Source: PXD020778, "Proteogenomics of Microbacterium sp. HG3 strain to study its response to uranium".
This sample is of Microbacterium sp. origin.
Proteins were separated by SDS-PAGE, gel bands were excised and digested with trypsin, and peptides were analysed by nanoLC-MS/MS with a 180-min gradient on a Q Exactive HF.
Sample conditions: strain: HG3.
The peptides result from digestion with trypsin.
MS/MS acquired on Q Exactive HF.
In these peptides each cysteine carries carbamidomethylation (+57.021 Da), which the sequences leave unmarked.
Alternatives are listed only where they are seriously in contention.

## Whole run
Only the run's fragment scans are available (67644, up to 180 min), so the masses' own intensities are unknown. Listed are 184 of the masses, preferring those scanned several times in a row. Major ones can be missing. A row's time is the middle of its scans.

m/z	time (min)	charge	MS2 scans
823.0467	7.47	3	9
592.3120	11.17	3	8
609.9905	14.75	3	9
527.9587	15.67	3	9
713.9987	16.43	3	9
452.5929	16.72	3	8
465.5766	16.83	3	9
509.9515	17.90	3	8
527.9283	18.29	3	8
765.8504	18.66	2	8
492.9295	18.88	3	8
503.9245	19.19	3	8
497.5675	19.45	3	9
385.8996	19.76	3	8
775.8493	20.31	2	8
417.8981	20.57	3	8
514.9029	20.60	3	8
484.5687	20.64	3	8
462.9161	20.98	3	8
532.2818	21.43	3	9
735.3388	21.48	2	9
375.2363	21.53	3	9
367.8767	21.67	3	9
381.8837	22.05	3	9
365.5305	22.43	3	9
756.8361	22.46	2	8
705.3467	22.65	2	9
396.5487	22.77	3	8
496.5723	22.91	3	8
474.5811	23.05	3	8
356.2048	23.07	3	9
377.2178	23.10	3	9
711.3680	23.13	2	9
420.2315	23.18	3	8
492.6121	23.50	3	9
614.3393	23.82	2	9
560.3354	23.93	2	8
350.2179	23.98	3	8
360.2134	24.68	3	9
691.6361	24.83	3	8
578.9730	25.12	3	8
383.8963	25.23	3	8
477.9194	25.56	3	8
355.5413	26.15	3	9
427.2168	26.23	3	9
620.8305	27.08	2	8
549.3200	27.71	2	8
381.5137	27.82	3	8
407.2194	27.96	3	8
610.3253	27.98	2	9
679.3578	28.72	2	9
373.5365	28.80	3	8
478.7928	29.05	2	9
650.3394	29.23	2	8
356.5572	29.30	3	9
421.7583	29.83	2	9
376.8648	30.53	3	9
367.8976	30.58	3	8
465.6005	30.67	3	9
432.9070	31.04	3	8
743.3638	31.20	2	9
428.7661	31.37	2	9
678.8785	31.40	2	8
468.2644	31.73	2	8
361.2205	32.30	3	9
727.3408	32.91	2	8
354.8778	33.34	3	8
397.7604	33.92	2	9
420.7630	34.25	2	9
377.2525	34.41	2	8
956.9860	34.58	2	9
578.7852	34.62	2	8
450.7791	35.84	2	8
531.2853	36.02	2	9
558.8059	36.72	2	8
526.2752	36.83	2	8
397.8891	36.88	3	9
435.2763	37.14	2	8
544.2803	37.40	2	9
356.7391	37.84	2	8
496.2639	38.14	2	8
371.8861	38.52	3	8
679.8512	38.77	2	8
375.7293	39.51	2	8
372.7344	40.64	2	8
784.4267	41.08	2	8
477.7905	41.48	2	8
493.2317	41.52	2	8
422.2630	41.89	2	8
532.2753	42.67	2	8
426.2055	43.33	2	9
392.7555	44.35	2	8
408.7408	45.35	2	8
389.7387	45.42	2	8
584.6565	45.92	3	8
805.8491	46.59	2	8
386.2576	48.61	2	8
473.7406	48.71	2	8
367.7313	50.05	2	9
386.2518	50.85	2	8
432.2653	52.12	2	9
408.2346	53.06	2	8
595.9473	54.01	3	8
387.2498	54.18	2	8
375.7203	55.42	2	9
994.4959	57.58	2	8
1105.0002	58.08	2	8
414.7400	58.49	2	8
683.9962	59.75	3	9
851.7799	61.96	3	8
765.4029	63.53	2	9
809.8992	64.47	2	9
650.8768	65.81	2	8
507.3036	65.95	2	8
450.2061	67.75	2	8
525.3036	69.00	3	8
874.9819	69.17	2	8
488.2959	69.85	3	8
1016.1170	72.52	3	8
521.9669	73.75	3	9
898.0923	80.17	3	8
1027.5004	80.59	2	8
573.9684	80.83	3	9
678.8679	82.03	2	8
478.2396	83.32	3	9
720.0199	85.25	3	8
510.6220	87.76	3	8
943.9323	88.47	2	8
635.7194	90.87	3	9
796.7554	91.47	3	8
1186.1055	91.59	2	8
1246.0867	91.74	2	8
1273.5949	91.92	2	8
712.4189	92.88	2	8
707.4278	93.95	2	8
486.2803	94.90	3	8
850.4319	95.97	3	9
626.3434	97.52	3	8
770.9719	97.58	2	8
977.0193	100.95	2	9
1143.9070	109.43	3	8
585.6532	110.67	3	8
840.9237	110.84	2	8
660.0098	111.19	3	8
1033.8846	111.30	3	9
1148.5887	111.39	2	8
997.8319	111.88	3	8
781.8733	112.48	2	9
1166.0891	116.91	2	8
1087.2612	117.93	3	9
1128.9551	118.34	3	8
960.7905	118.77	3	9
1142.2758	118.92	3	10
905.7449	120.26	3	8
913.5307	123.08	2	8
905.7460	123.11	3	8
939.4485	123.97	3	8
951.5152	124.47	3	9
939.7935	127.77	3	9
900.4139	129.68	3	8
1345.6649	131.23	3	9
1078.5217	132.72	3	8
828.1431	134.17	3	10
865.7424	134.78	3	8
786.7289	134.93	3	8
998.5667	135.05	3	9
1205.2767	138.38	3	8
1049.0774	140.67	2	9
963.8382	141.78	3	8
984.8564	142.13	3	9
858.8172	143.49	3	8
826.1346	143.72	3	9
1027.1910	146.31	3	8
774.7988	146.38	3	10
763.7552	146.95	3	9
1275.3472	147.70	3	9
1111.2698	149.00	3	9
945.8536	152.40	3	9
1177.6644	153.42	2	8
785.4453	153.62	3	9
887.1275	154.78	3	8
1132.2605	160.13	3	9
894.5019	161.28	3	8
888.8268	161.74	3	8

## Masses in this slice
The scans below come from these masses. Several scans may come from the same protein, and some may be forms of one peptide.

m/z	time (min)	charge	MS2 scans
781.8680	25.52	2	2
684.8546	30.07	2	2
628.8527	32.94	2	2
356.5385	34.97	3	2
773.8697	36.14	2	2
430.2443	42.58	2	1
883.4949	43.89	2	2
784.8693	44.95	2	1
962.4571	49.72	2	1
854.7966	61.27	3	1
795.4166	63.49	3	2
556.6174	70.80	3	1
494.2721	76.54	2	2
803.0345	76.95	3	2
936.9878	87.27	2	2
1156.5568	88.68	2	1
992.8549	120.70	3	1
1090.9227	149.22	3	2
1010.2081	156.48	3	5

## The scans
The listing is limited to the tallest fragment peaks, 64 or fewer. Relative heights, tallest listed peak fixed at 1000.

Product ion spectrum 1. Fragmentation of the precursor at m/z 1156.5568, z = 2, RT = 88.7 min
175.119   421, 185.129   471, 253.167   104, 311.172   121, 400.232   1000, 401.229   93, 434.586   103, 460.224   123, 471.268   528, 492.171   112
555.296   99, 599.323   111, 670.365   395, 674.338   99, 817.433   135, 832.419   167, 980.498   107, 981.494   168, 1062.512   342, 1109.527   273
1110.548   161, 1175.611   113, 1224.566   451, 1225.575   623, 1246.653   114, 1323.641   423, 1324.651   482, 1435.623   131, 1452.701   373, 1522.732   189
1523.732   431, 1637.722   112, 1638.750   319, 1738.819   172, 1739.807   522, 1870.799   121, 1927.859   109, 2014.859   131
Marked peaks: 175.119 (y1 +R), 400.232 (y3 +PQ), 471.268 (y4 +A), 599.323 (y5 +Q), 670.365 (y6 +A), 817.433 (y7 +F), 980.498 (y8 +Y), 1224.566 (y10 +DE), 1323.641 (y11 +V), 1522.732 (y13 +AQ), 1738.819 (y15 +TD), 185.129 (b2 +AL), 555.296 (b6-H2O), 981.494 (y8 M+1), 1225.575 (y10 M+1), 1324.651 (y11 M+1), 1523.732 (y13 M+1), 1739.807 (y15 M+1)
Candidate: ALLSGMTDAQVDEYFAQAPQR with an M+1 precursor
Estimated probability: 0.90

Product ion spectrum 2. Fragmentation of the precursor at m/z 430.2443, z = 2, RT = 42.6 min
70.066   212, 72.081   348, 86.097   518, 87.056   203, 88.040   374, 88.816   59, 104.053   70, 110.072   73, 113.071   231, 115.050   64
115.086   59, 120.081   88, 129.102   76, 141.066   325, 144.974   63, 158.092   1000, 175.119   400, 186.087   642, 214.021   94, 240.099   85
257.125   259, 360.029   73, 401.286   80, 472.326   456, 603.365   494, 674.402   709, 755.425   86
Marked peaks: 175.119 (y1 +R), 401.286 (y3 +LL), 472.326 (y4 +A), 603.365 (y5 +M), 674.402 (y6 +A), 186.087 (b2 +NA), 257.125 (b3 +A), 240.099 (b3-NH3), 87.056 (a1), 158.092 (a2), 86.097 (immonium L/I), 104.053 (immonium M)
Candidate: NAAMALLR
Estimated probability: 0.99

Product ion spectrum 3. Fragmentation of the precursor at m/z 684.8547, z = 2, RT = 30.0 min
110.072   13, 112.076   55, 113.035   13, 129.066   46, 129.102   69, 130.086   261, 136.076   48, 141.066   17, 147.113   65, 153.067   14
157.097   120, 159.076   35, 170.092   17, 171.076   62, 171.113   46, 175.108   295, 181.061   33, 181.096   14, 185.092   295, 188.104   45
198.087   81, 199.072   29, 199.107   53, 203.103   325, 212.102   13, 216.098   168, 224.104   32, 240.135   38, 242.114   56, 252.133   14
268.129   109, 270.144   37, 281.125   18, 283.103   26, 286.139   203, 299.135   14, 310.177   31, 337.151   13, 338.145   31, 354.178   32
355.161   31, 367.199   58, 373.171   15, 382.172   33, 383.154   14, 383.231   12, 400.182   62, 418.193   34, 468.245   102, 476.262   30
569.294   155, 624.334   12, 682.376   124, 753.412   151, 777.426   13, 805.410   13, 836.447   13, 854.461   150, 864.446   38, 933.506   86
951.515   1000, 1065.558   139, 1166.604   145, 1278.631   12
Marked peaks: 147.113 (y1 +K), 310.177 (y2 +Y), 367.199 (y3 +G), 468.245 (y4 +T), 569.294 (y5 +T), 682.376 (y6 +L), 753.412 (y7 +A), 854.461 (y8 +T), 951.515 (y9 +P), 476.262 (y9^2), 1065.558 (y10 +N), 1166.604 (y11 +T), 203.103 (b2 +TT), 418.193 (b4 +TN), 129.102 (y1-H2O), 130.086 (y1-NH3), 836.447 (y8-H2O), 933.506 (y9-H2O), 185.092 (b2-H2O), 286.139 (b3-H2O), 400.182 (b4-H2O), 175.108 (a2), 141.066 (int TG-H2O), 159.076 (int TG), 171.113 (int PT-CO), 181.096 (int PT-H2O), 188.104 (int TN-CO), 198.087 (int TN-H2O), 199.107 (int PT), 212.102 (int NP), 216.098 (int TN), 252.133 (int PTA-H2O), 270.144 (int PTA), 383.231 (int PTAL), 136.076 (immonium Y)
Candidate: TTTNPTALTTGYK
Estimated probability: 0.99

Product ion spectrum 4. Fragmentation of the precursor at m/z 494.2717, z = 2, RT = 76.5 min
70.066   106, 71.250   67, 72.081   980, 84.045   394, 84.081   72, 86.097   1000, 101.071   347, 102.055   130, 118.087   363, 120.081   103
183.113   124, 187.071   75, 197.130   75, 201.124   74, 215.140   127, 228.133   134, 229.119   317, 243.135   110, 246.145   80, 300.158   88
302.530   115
Marked peaks: 118.087 (y1 +V), 246.145 (y2 +Q), 215.140 (b2 +LT), 228.133 (y2-H2O), 229.119 (y2-NH3), 197.130 (b2-H2O), 183.113 (int TV-H2O), 187.071 (int GE), 201.124 (int TV), 243.135 (int EL), 300.158 (int GEL), 72.081 (immonium V), 84.045 (immonium E-H2O), 86.097 (immonium L/I), 101.071 (immonium Q), 102.055 (immonium E)
Candidate: LTVGELEQV
Estimated probability: 0.90

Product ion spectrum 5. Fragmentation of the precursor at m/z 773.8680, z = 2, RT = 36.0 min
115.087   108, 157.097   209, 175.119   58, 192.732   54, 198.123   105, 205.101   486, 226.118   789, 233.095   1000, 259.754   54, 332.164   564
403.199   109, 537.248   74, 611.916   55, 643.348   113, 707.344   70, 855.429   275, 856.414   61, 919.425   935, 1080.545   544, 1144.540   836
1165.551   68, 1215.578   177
Marked peaks: 175.119 (y1 +R), 537.248 (y5), 707.344 (y7 +GL), 919.425 (y9 +PD), 1144.540 (y11 +PQ), 1215.578 (y12 +A), 233.095 (b2 +TM), 332.164 (b3 +V), 403.199 (b4 +A), 643.348 (y7-CH4SO), 855.429 (y9-CH4SO), 1080.545 (y11-CH4SO), 205.101 (a2), 198.123 (int PQ-CO), 226.118 (int PQ)
Candidate: TMVAPQPDGLGM(+15.99)SAR
Estimated probability: 0.99

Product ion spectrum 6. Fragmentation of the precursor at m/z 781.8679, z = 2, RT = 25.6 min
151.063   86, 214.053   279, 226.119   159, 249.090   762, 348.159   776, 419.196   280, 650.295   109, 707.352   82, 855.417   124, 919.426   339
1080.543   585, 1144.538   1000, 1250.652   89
Relative to scan 5, the neutral mass is about 16.00 Da heavier. Recurring here: that scan's y7, y9 and y11. Moved by the same mass: that scan's b2 to 249.090, b3 to 348.159, b4 to 419.196.
Marked peaks: 707.352 (y7), 919.426 (y9 +PD), 1144.538 (y11 +PQ), 249.090 (b2 +TM(+15.99)), 348.159 (b3 +V), 419.196 (b4 +A), 1080.543 (y11-CH4SO), 1250.652 (y13-CH4SO), 226.119 (int PQ)
Candidate: TM(+15.99)VAPQPDGLGM(+15.99)SAR
Estimated probability: 0.90

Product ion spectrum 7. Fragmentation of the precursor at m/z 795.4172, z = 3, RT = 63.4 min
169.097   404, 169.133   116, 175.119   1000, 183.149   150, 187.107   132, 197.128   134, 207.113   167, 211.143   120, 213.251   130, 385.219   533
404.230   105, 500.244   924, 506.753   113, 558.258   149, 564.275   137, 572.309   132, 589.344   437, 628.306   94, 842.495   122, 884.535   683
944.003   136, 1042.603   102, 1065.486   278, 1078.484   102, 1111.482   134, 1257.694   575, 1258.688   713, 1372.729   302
Marked peaks: 175.119 (y1 +R), 589.344 (y5), 884.535 (y8 +PVV), 1042.603 (y10 +SA), 1257.694 (y13 +SGA), 1372.729 (y14 +D), 385.219 (b3 +RID), 500.244 (b4 +D), 564.275 (b10^2), 404.230 (y3-NH3), 169.097 (int AP), 169.133 (int PV-CO), 197.128 (int PV), 1258.688 (y13 M+1)
Candidate: RIDDALRGDDSGASAPVVPAFVR
Estimated probability: 0.90

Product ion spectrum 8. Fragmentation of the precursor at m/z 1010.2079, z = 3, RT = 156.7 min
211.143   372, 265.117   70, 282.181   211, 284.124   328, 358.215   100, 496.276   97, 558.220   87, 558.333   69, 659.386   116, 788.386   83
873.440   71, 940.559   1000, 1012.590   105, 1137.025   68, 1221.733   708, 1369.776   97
Marked peaks: 558.333 (y5), 659.386 (y6 +T), 940.559 (y9 +PAI), 1221.733 (y12 +PLA), 788.386 (b7), 558.220 (b5-H2O), 265.117 (a2), 211.143 (int LP), 282.181 (int PLA), 284.124 (int PAD), 358.215 (int PLF), 496.276 (int PADVL)
Candidate: EYPADVLPLFVAETDFPLAPAITAALQR
Estimated probability: 0.60

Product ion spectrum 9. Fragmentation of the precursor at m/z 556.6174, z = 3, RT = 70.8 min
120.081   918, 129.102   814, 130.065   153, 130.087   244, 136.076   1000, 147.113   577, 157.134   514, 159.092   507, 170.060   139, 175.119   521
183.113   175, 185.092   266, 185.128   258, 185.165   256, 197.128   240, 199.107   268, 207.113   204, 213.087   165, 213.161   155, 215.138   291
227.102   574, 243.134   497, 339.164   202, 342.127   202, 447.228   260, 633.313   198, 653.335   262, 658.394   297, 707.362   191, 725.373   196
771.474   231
Marked peaks: nothing assigned
Candidate: unassigned

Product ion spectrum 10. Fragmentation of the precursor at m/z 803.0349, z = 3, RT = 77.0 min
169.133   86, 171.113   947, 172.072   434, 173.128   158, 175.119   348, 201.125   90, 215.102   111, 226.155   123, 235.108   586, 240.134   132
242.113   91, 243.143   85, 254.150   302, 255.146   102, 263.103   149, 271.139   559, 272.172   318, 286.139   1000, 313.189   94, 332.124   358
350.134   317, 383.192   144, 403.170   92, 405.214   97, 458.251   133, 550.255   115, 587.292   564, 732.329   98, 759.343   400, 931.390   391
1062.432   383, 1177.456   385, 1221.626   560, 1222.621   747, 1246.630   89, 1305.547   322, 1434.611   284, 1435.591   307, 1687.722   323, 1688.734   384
Marked peaks: 175.119 (y1 +R), 272.172 (y2 +P), 458.251 (y3 +W), 587.292 (y4 +E), 759.343 (y6 +GD), 931.390 (y8 +GD), 1062.432 (y9 +M), 1177.456 (y10 +D), 1305.547 (y11 +K), 1687.722 (y15), 171.113 (b2 +AV), 286.139 (b3 +D), 255.146 (y2-NH3), 1688.734 (b17-NH3), 173.128 (int SL-CO), 201.125 (int SL), 215.102 (int VD), 235.108 (int FS), 242.113 (int SPG), 254.150 (int PGV), 263.103 (int DF), 332.124 (int DFS-H2O), 350.134 (int DFS), 383.192 (int PGVE)
Candidate: AVDFSLSPGVEKDMGDGDEWPR
Estimated probability: 0.99

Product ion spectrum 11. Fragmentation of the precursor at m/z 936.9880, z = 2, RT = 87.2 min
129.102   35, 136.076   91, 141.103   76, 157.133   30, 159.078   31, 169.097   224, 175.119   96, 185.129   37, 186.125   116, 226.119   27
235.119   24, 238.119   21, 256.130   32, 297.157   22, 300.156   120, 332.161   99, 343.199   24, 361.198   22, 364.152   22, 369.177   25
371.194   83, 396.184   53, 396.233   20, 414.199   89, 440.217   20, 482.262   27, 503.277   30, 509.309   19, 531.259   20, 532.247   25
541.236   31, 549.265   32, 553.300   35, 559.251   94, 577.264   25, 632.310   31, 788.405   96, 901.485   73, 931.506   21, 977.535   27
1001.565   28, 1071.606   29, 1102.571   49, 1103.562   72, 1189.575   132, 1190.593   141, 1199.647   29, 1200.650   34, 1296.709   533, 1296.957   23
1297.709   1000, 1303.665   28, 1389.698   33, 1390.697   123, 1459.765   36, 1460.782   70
Marked peaks: 175.119 (y1 +R), 361.198 (y2 +W), 503.277 (y4 +AA), 632.310 (y5 +E), 788.405 (y7 +GV), 901.485 (y8 +L), 1071.606 (y10 +AV), 1199.647 (y12 +GA), 1296.709 (y13 +P), 1459.765 (y14 +Y), 159.078 (b2 +TG), 414.199 (b5 +SPA), 577.264 (b6 +Y), 396.184 (b5-H2O), 559.251 (b6-H2O), 549.265 (a6), 226.119 (int PGA), 238.119 (int SPA-H2O), 256.130 (int SPA), 297.157 (int PGAA), 332.161 (int PAY), 509.309 (int PGAAVL), 136.076 (immonium Y), 1200.650 (y12 M+1)
Candidate: TGSPAYPGAAVLGVEAAWR
Estimated probability: 0.98
Probably mixed in: ALDALSLSGDEATGANIVR [z=2] - 185.129 (b2), 300.156 (b3), 371.194 (b4), 1189.575 (y12), 1389.698 (y14)

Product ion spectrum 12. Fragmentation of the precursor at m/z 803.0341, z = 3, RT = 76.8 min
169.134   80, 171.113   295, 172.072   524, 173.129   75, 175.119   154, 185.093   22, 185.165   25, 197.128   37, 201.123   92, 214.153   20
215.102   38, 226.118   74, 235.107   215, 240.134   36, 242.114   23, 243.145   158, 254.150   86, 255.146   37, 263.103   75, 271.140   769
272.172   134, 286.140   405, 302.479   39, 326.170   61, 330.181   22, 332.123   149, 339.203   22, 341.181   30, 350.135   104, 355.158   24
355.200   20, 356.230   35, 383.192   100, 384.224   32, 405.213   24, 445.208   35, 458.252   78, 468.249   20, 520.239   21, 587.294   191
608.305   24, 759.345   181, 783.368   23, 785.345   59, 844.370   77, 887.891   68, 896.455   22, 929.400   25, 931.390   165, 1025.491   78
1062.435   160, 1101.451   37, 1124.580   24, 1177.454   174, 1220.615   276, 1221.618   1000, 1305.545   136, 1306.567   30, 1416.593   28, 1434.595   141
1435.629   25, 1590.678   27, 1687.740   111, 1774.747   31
The same precursor as scan 10 and at about the same time. Recurring here: scan 10's y3, y4, y6, y8, y9, y10, y11 and y15.
Marked peaks: 175.119 (y1 +R), 272.172 (y2 +P), 458.252 (y3 +W), 587.294 (y4 +E), 759.345 (y6 +GD), 931.390 (y8 +GD), 1062.435 (y9 +M), 1177.454 (y10 +D), 1305.545 (y11 +K), 1434.595 (y12 +E), 1590.678 (y14 +GV), 1687.740 (y15 +P), 844.370 (y15^2), 887.891 (y16^2 +S), 171.113 (b2 +AV), 286.140 (b3 +D), 520.239 (b5 +FS), 255.146 (y2-NH3), 1416.593 (y12-H2O), 242.114 (int SPG), 254.150 (int PGV), 332.123 (int DFS-H2O), 341.181 (int SPGV), 350.135 (int DFS), 355.200 (int LSPG), 383.192 (int PGVE)
Candidate: AVDFSLSPGVEKDMGDGDEWPR
Estimated probability: 0.99

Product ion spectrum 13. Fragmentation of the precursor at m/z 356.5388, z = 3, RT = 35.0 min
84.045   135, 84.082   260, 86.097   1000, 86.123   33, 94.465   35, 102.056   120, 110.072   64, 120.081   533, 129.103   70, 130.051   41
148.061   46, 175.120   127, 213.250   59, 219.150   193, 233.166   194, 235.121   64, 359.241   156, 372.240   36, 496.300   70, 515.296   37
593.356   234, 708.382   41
Marked peaks: 175.120 (y1 +R), 359.241 (y3 +AI), 496.300 (y4 +H), 593.356 (y5 +P), 708.382 (y6 +D), 233.166 (a2), 235.121 (int PH), 86.097 (immonium L/I), 110.072 (immonium H), 120.081 (immonium F)
Candidate: IFVDPHAIR
Estimated probability: 0.99

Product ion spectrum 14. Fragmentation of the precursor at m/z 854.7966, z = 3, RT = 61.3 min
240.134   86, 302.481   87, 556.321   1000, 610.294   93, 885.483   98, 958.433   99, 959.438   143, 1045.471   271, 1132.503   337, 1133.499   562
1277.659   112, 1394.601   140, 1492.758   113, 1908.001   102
Marked peaks: 556.321 (y5), 885.483 (y8 +TLD), 1277.659 (y12), 1492.758 (y15 +SAG)
Candidate: LDKGASVSVIVSAGPASHTLDPLNGR with an M+1 precursor
Estimated probability: 0.60

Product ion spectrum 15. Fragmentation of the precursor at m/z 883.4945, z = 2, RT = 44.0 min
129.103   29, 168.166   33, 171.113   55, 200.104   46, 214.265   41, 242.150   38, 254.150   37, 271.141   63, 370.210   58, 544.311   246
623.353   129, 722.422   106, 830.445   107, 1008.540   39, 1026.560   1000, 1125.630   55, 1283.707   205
Marked peaks: 544.311 (y6), 830.445 (y10), 1026.560 (y12 +PV), 1125.630 (y13 +V), 1283.707 (y15 +GT), 171.113 (b2 +VA), 242.150 (b3 +A), 370.210 (b4 +Q), 129.103 (y1-H2O), 623.353 (b7-H2O), 722.422 (b8-H2O), 200.104 (int AQ), 254.150 (int PVG), 271.141 (int AAQ)
Candidate: VAAQLGTVPVGGATPSAAAK
Estimated probability: 0.90

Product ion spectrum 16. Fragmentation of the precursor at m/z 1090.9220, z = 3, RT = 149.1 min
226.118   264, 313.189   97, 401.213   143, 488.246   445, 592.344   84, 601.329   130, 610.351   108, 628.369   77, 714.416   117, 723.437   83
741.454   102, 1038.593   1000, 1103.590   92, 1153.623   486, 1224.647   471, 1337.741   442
Marked peaks: 401.213 (y3 +PER), 488.246 (y4 +S), 601.329 (y5 +L), 714.416 (y6 +L), 1038.593 (y9 +PQV), 1153.623 (y10 +D), 1224.647 (y11 +A), 1337.741 (y12 +L), 313.189 (b4), 628.369 (b7 +TTL), 741.454 (b8 +L), 610.351 (b7-H2O), 723.437 (b8-H2O), 226.118 (int PQ)
Candidate: AAAVTTLLADEGTLTAFSSILADPQVLLSPER
Estimated probability: 0.90

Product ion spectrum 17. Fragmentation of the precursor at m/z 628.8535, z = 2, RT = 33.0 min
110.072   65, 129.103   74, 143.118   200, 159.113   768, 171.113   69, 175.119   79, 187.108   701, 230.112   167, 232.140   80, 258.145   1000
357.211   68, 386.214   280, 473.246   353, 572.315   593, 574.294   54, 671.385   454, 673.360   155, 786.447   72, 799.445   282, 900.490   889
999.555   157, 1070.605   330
Marked peaks: 175.119 (y1 +R), 232.140 (y2 +G), 386.214 (y4 +GP), 473.246 (y5 +S), 572.315 (y6 +V), 671.385 (y7 +V), 799.445 (y8 +Q), 900.490 (y9 +T), 999.555 (y10 +V), 187.108 (b2 +SV), 258.145 (b3 +A), 357.211 (b4 +V), 159.113 (a2), 143.118 (int VA-CO), 171.113 (int VA), 230.112 (int TQ)
Candidate: SVAVTQVVSGPGR
Estimated probability: 0.99

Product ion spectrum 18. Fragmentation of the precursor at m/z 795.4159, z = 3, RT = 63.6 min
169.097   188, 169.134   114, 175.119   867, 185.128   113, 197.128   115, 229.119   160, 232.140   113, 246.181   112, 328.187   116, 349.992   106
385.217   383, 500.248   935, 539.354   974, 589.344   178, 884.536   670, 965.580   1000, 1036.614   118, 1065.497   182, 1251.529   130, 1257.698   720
Same precursor as scan 7 and at about the same time. The peaks in common include that scan's b3, b4, y1, y5, y8 and y13.
Marked peaks: 175.119 (y1 +R), 589.344 (y5), 884.536 (y8 +PVV), 1257.698 (y13), 385.217 (b3 +RID), 500.248 (b4 +D), 169.097 (int AP), 169.134 (int PV-CO), 185.128 (int AL), 197.128 (int PV), 229.119 (int ID)
Candidate: RIDDALRGDDSGASAPVVPAFVR
Estimated probability: 0.90

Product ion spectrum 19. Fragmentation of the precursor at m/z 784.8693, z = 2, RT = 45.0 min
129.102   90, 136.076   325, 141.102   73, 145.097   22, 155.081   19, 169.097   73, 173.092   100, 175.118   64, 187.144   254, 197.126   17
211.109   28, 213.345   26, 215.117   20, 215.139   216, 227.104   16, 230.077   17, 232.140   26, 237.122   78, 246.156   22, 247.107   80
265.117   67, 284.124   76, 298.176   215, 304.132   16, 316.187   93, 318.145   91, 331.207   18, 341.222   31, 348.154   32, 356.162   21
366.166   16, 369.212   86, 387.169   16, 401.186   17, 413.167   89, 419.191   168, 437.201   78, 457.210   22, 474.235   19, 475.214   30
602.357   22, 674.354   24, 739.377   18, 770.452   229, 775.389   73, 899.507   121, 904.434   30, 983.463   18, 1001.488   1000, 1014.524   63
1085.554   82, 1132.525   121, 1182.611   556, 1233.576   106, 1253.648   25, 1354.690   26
Marked peaks: 175.118 (y1 +R), 246.156 (y2 +A), 775.389 (y7), 904.434 (y8 +E), 1001.488 (y9 +P), 1132.525 (y10 +M), 1233.576 (y11 +T), 173.092 (b2 +AT), 437.201 (b4 +YT), 155.081 (b2-H2O), 318.145 (b3-H2O), 419.191 (b4-H2O), 145.097 (a2), 227.104 (int PE), 237.122 (int TY-CO), 247.107 (int TY-H2O), 265.117 (int TY), 348.154 (int TYT-H2O), 366.166 (int TYT), 136.076 (immonium Y)
Candidate: ATYTMPETAEEVAR
Estimated probability: 0.99

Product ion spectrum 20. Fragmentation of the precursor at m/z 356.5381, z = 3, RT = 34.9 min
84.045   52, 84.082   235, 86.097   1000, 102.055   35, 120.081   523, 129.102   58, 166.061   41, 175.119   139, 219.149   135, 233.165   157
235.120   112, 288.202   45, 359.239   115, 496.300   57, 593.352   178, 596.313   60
Same precursor as scan 13 and at about the same time. Recurring here: scan 13's y1, y3, y4 and y5.
Marked peaks: 175.119 (y1 +R), 288.202 (y2 +I), 359.239 (y3 +A), 496.300 (y4 +H), 593.352 (y5 +P), 233.165 (a2), 235.120 (int PH), 86.097 (immonium L/I), 120.081 (immonium F)
Candidate: IFVDPHAIR
Estimated probability: 0.99

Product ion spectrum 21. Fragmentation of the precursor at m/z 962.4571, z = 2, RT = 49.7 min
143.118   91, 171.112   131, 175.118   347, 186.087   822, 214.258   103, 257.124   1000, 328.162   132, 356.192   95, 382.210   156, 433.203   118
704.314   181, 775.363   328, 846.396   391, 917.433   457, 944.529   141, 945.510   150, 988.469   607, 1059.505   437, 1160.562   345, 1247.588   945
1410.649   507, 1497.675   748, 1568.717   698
Marked peaks: 175.118 (y1 +R), 433.203 (y3 +EE), 704.314 (y6 +AAE), 775.363 (y7 +A), 846.396 (y8 +A), 917.433 (y9 +A), 988.469 (y10 +A), 1059.505 (y11 +A), 1160.562 (y12 +T), 1247.588 (y13 +S), 1410.649 (y14 +Y), 1497.675 (y15 +S), 1568.717 (y16 +A), 186.087 (b2 +GQ), 257.124 (b3 +A), 356.192 (b4 +V), 143.118 (int AV-CO), 171.112 (int AV)
Candidate: GQAVASYSTAAAAAAAEEER
Estimated probability: 0.99

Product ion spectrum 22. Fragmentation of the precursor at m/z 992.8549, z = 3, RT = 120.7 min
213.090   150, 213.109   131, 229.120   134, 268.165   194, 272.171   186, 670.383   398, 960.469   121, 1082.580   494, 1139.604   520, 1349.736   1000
Marked peaks: 272.171 (y2 +PR), 670.383 (y6), 1082.580 (y10), 1139.604 (y11 +G), 1349.736 (y13 +PL), 268.165 (int LGP)
Candidate: ATELGPSSLGSVIDEGLPLGPTVDGDLLPR with an M+1 precursor
Estimated probability: 0.60

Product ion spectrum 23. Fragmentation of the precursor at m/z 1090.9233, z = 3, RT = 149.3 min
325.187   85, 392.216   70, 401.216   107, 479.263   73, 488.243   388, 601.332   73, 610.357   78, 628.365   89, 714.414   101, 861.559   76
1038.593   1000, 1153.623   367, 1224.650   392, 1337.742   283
Same precursor as scan 16 and at about the same time. The peaks in common include that scan's y3, y4, y5, y6, y9, y10, y11 and y12.
Marked peaks: 401.216 (y3 +PER), 488.243 (y4 +S), 601.332 (y5 +L), 714.414 (y6 +L), 1038.593 (y9 +PQV), 1153.623 (y10 +D), 1224.650 (y11 +A), 1337.742 (y12 +L), 628.365 (b7), 610.357 (b7-H2O), 325.187 (int PQV)
Candidate: AAAVTTLLADEGTLTAFSSILADPQVLLSPER
Estimated probability: 0.90

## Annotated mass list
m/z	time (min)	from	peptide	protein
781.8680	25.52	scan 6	TM(+15.99)VAPQPDGLGM(+15.99)SAR	-
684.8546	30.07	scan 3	TTTNPTALTTGYK	-
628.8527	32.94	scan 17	SVAVTQVVSGPGR	-
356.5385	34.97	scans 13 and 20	IFVDPHAIR	-
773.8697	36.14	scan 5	TMVAPQPDGLGM(+15.99)SAR	-
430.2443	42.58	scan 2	NAAMALLR	-
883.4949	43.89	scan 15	VAAQLGTVPVGGATPSAAAK	-
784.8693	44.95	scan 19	ATYTMPETAEEVAR	-
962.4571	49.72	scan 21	GQAVASYSTAAAAAAAEEER	Histidine kinase (A0A4Y4B3I9)
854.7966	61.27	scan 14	LDKGASVSVIVSAGPASHTLDPLNGR with an M+1 precursor (uncertain)	-
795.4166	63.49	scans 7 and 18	RIDDALRGDDSGASAPVVPAFVR	-
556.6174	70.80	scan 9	not assigned	-
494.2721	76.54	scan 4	LTVGELEQV	-
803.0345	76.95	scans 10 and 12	AVDFSLSPGVEKDMGDGDEWPR	-
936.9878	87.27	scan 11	TGSPAYPGAAVLGVEAAWR	nnrD
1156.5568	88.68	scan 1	ALLSGMTDAQVDEYFAQAPQR with an M+1 precursor	IclR family transcriptional regulator (A0AAD3X1U8)
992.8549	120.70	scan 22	ATELGPSSLGSVIDEGLPLGPTVDGDLLPR with an M+1 precursor (uncertain)	-
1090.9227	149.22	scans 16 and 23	AAAVTTLLADEGTLTAFSSILADPQVLLSPER	-
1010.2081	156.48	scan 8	EYPADVLPLFVAETDFPLAPAITAALQR (uncertain)	-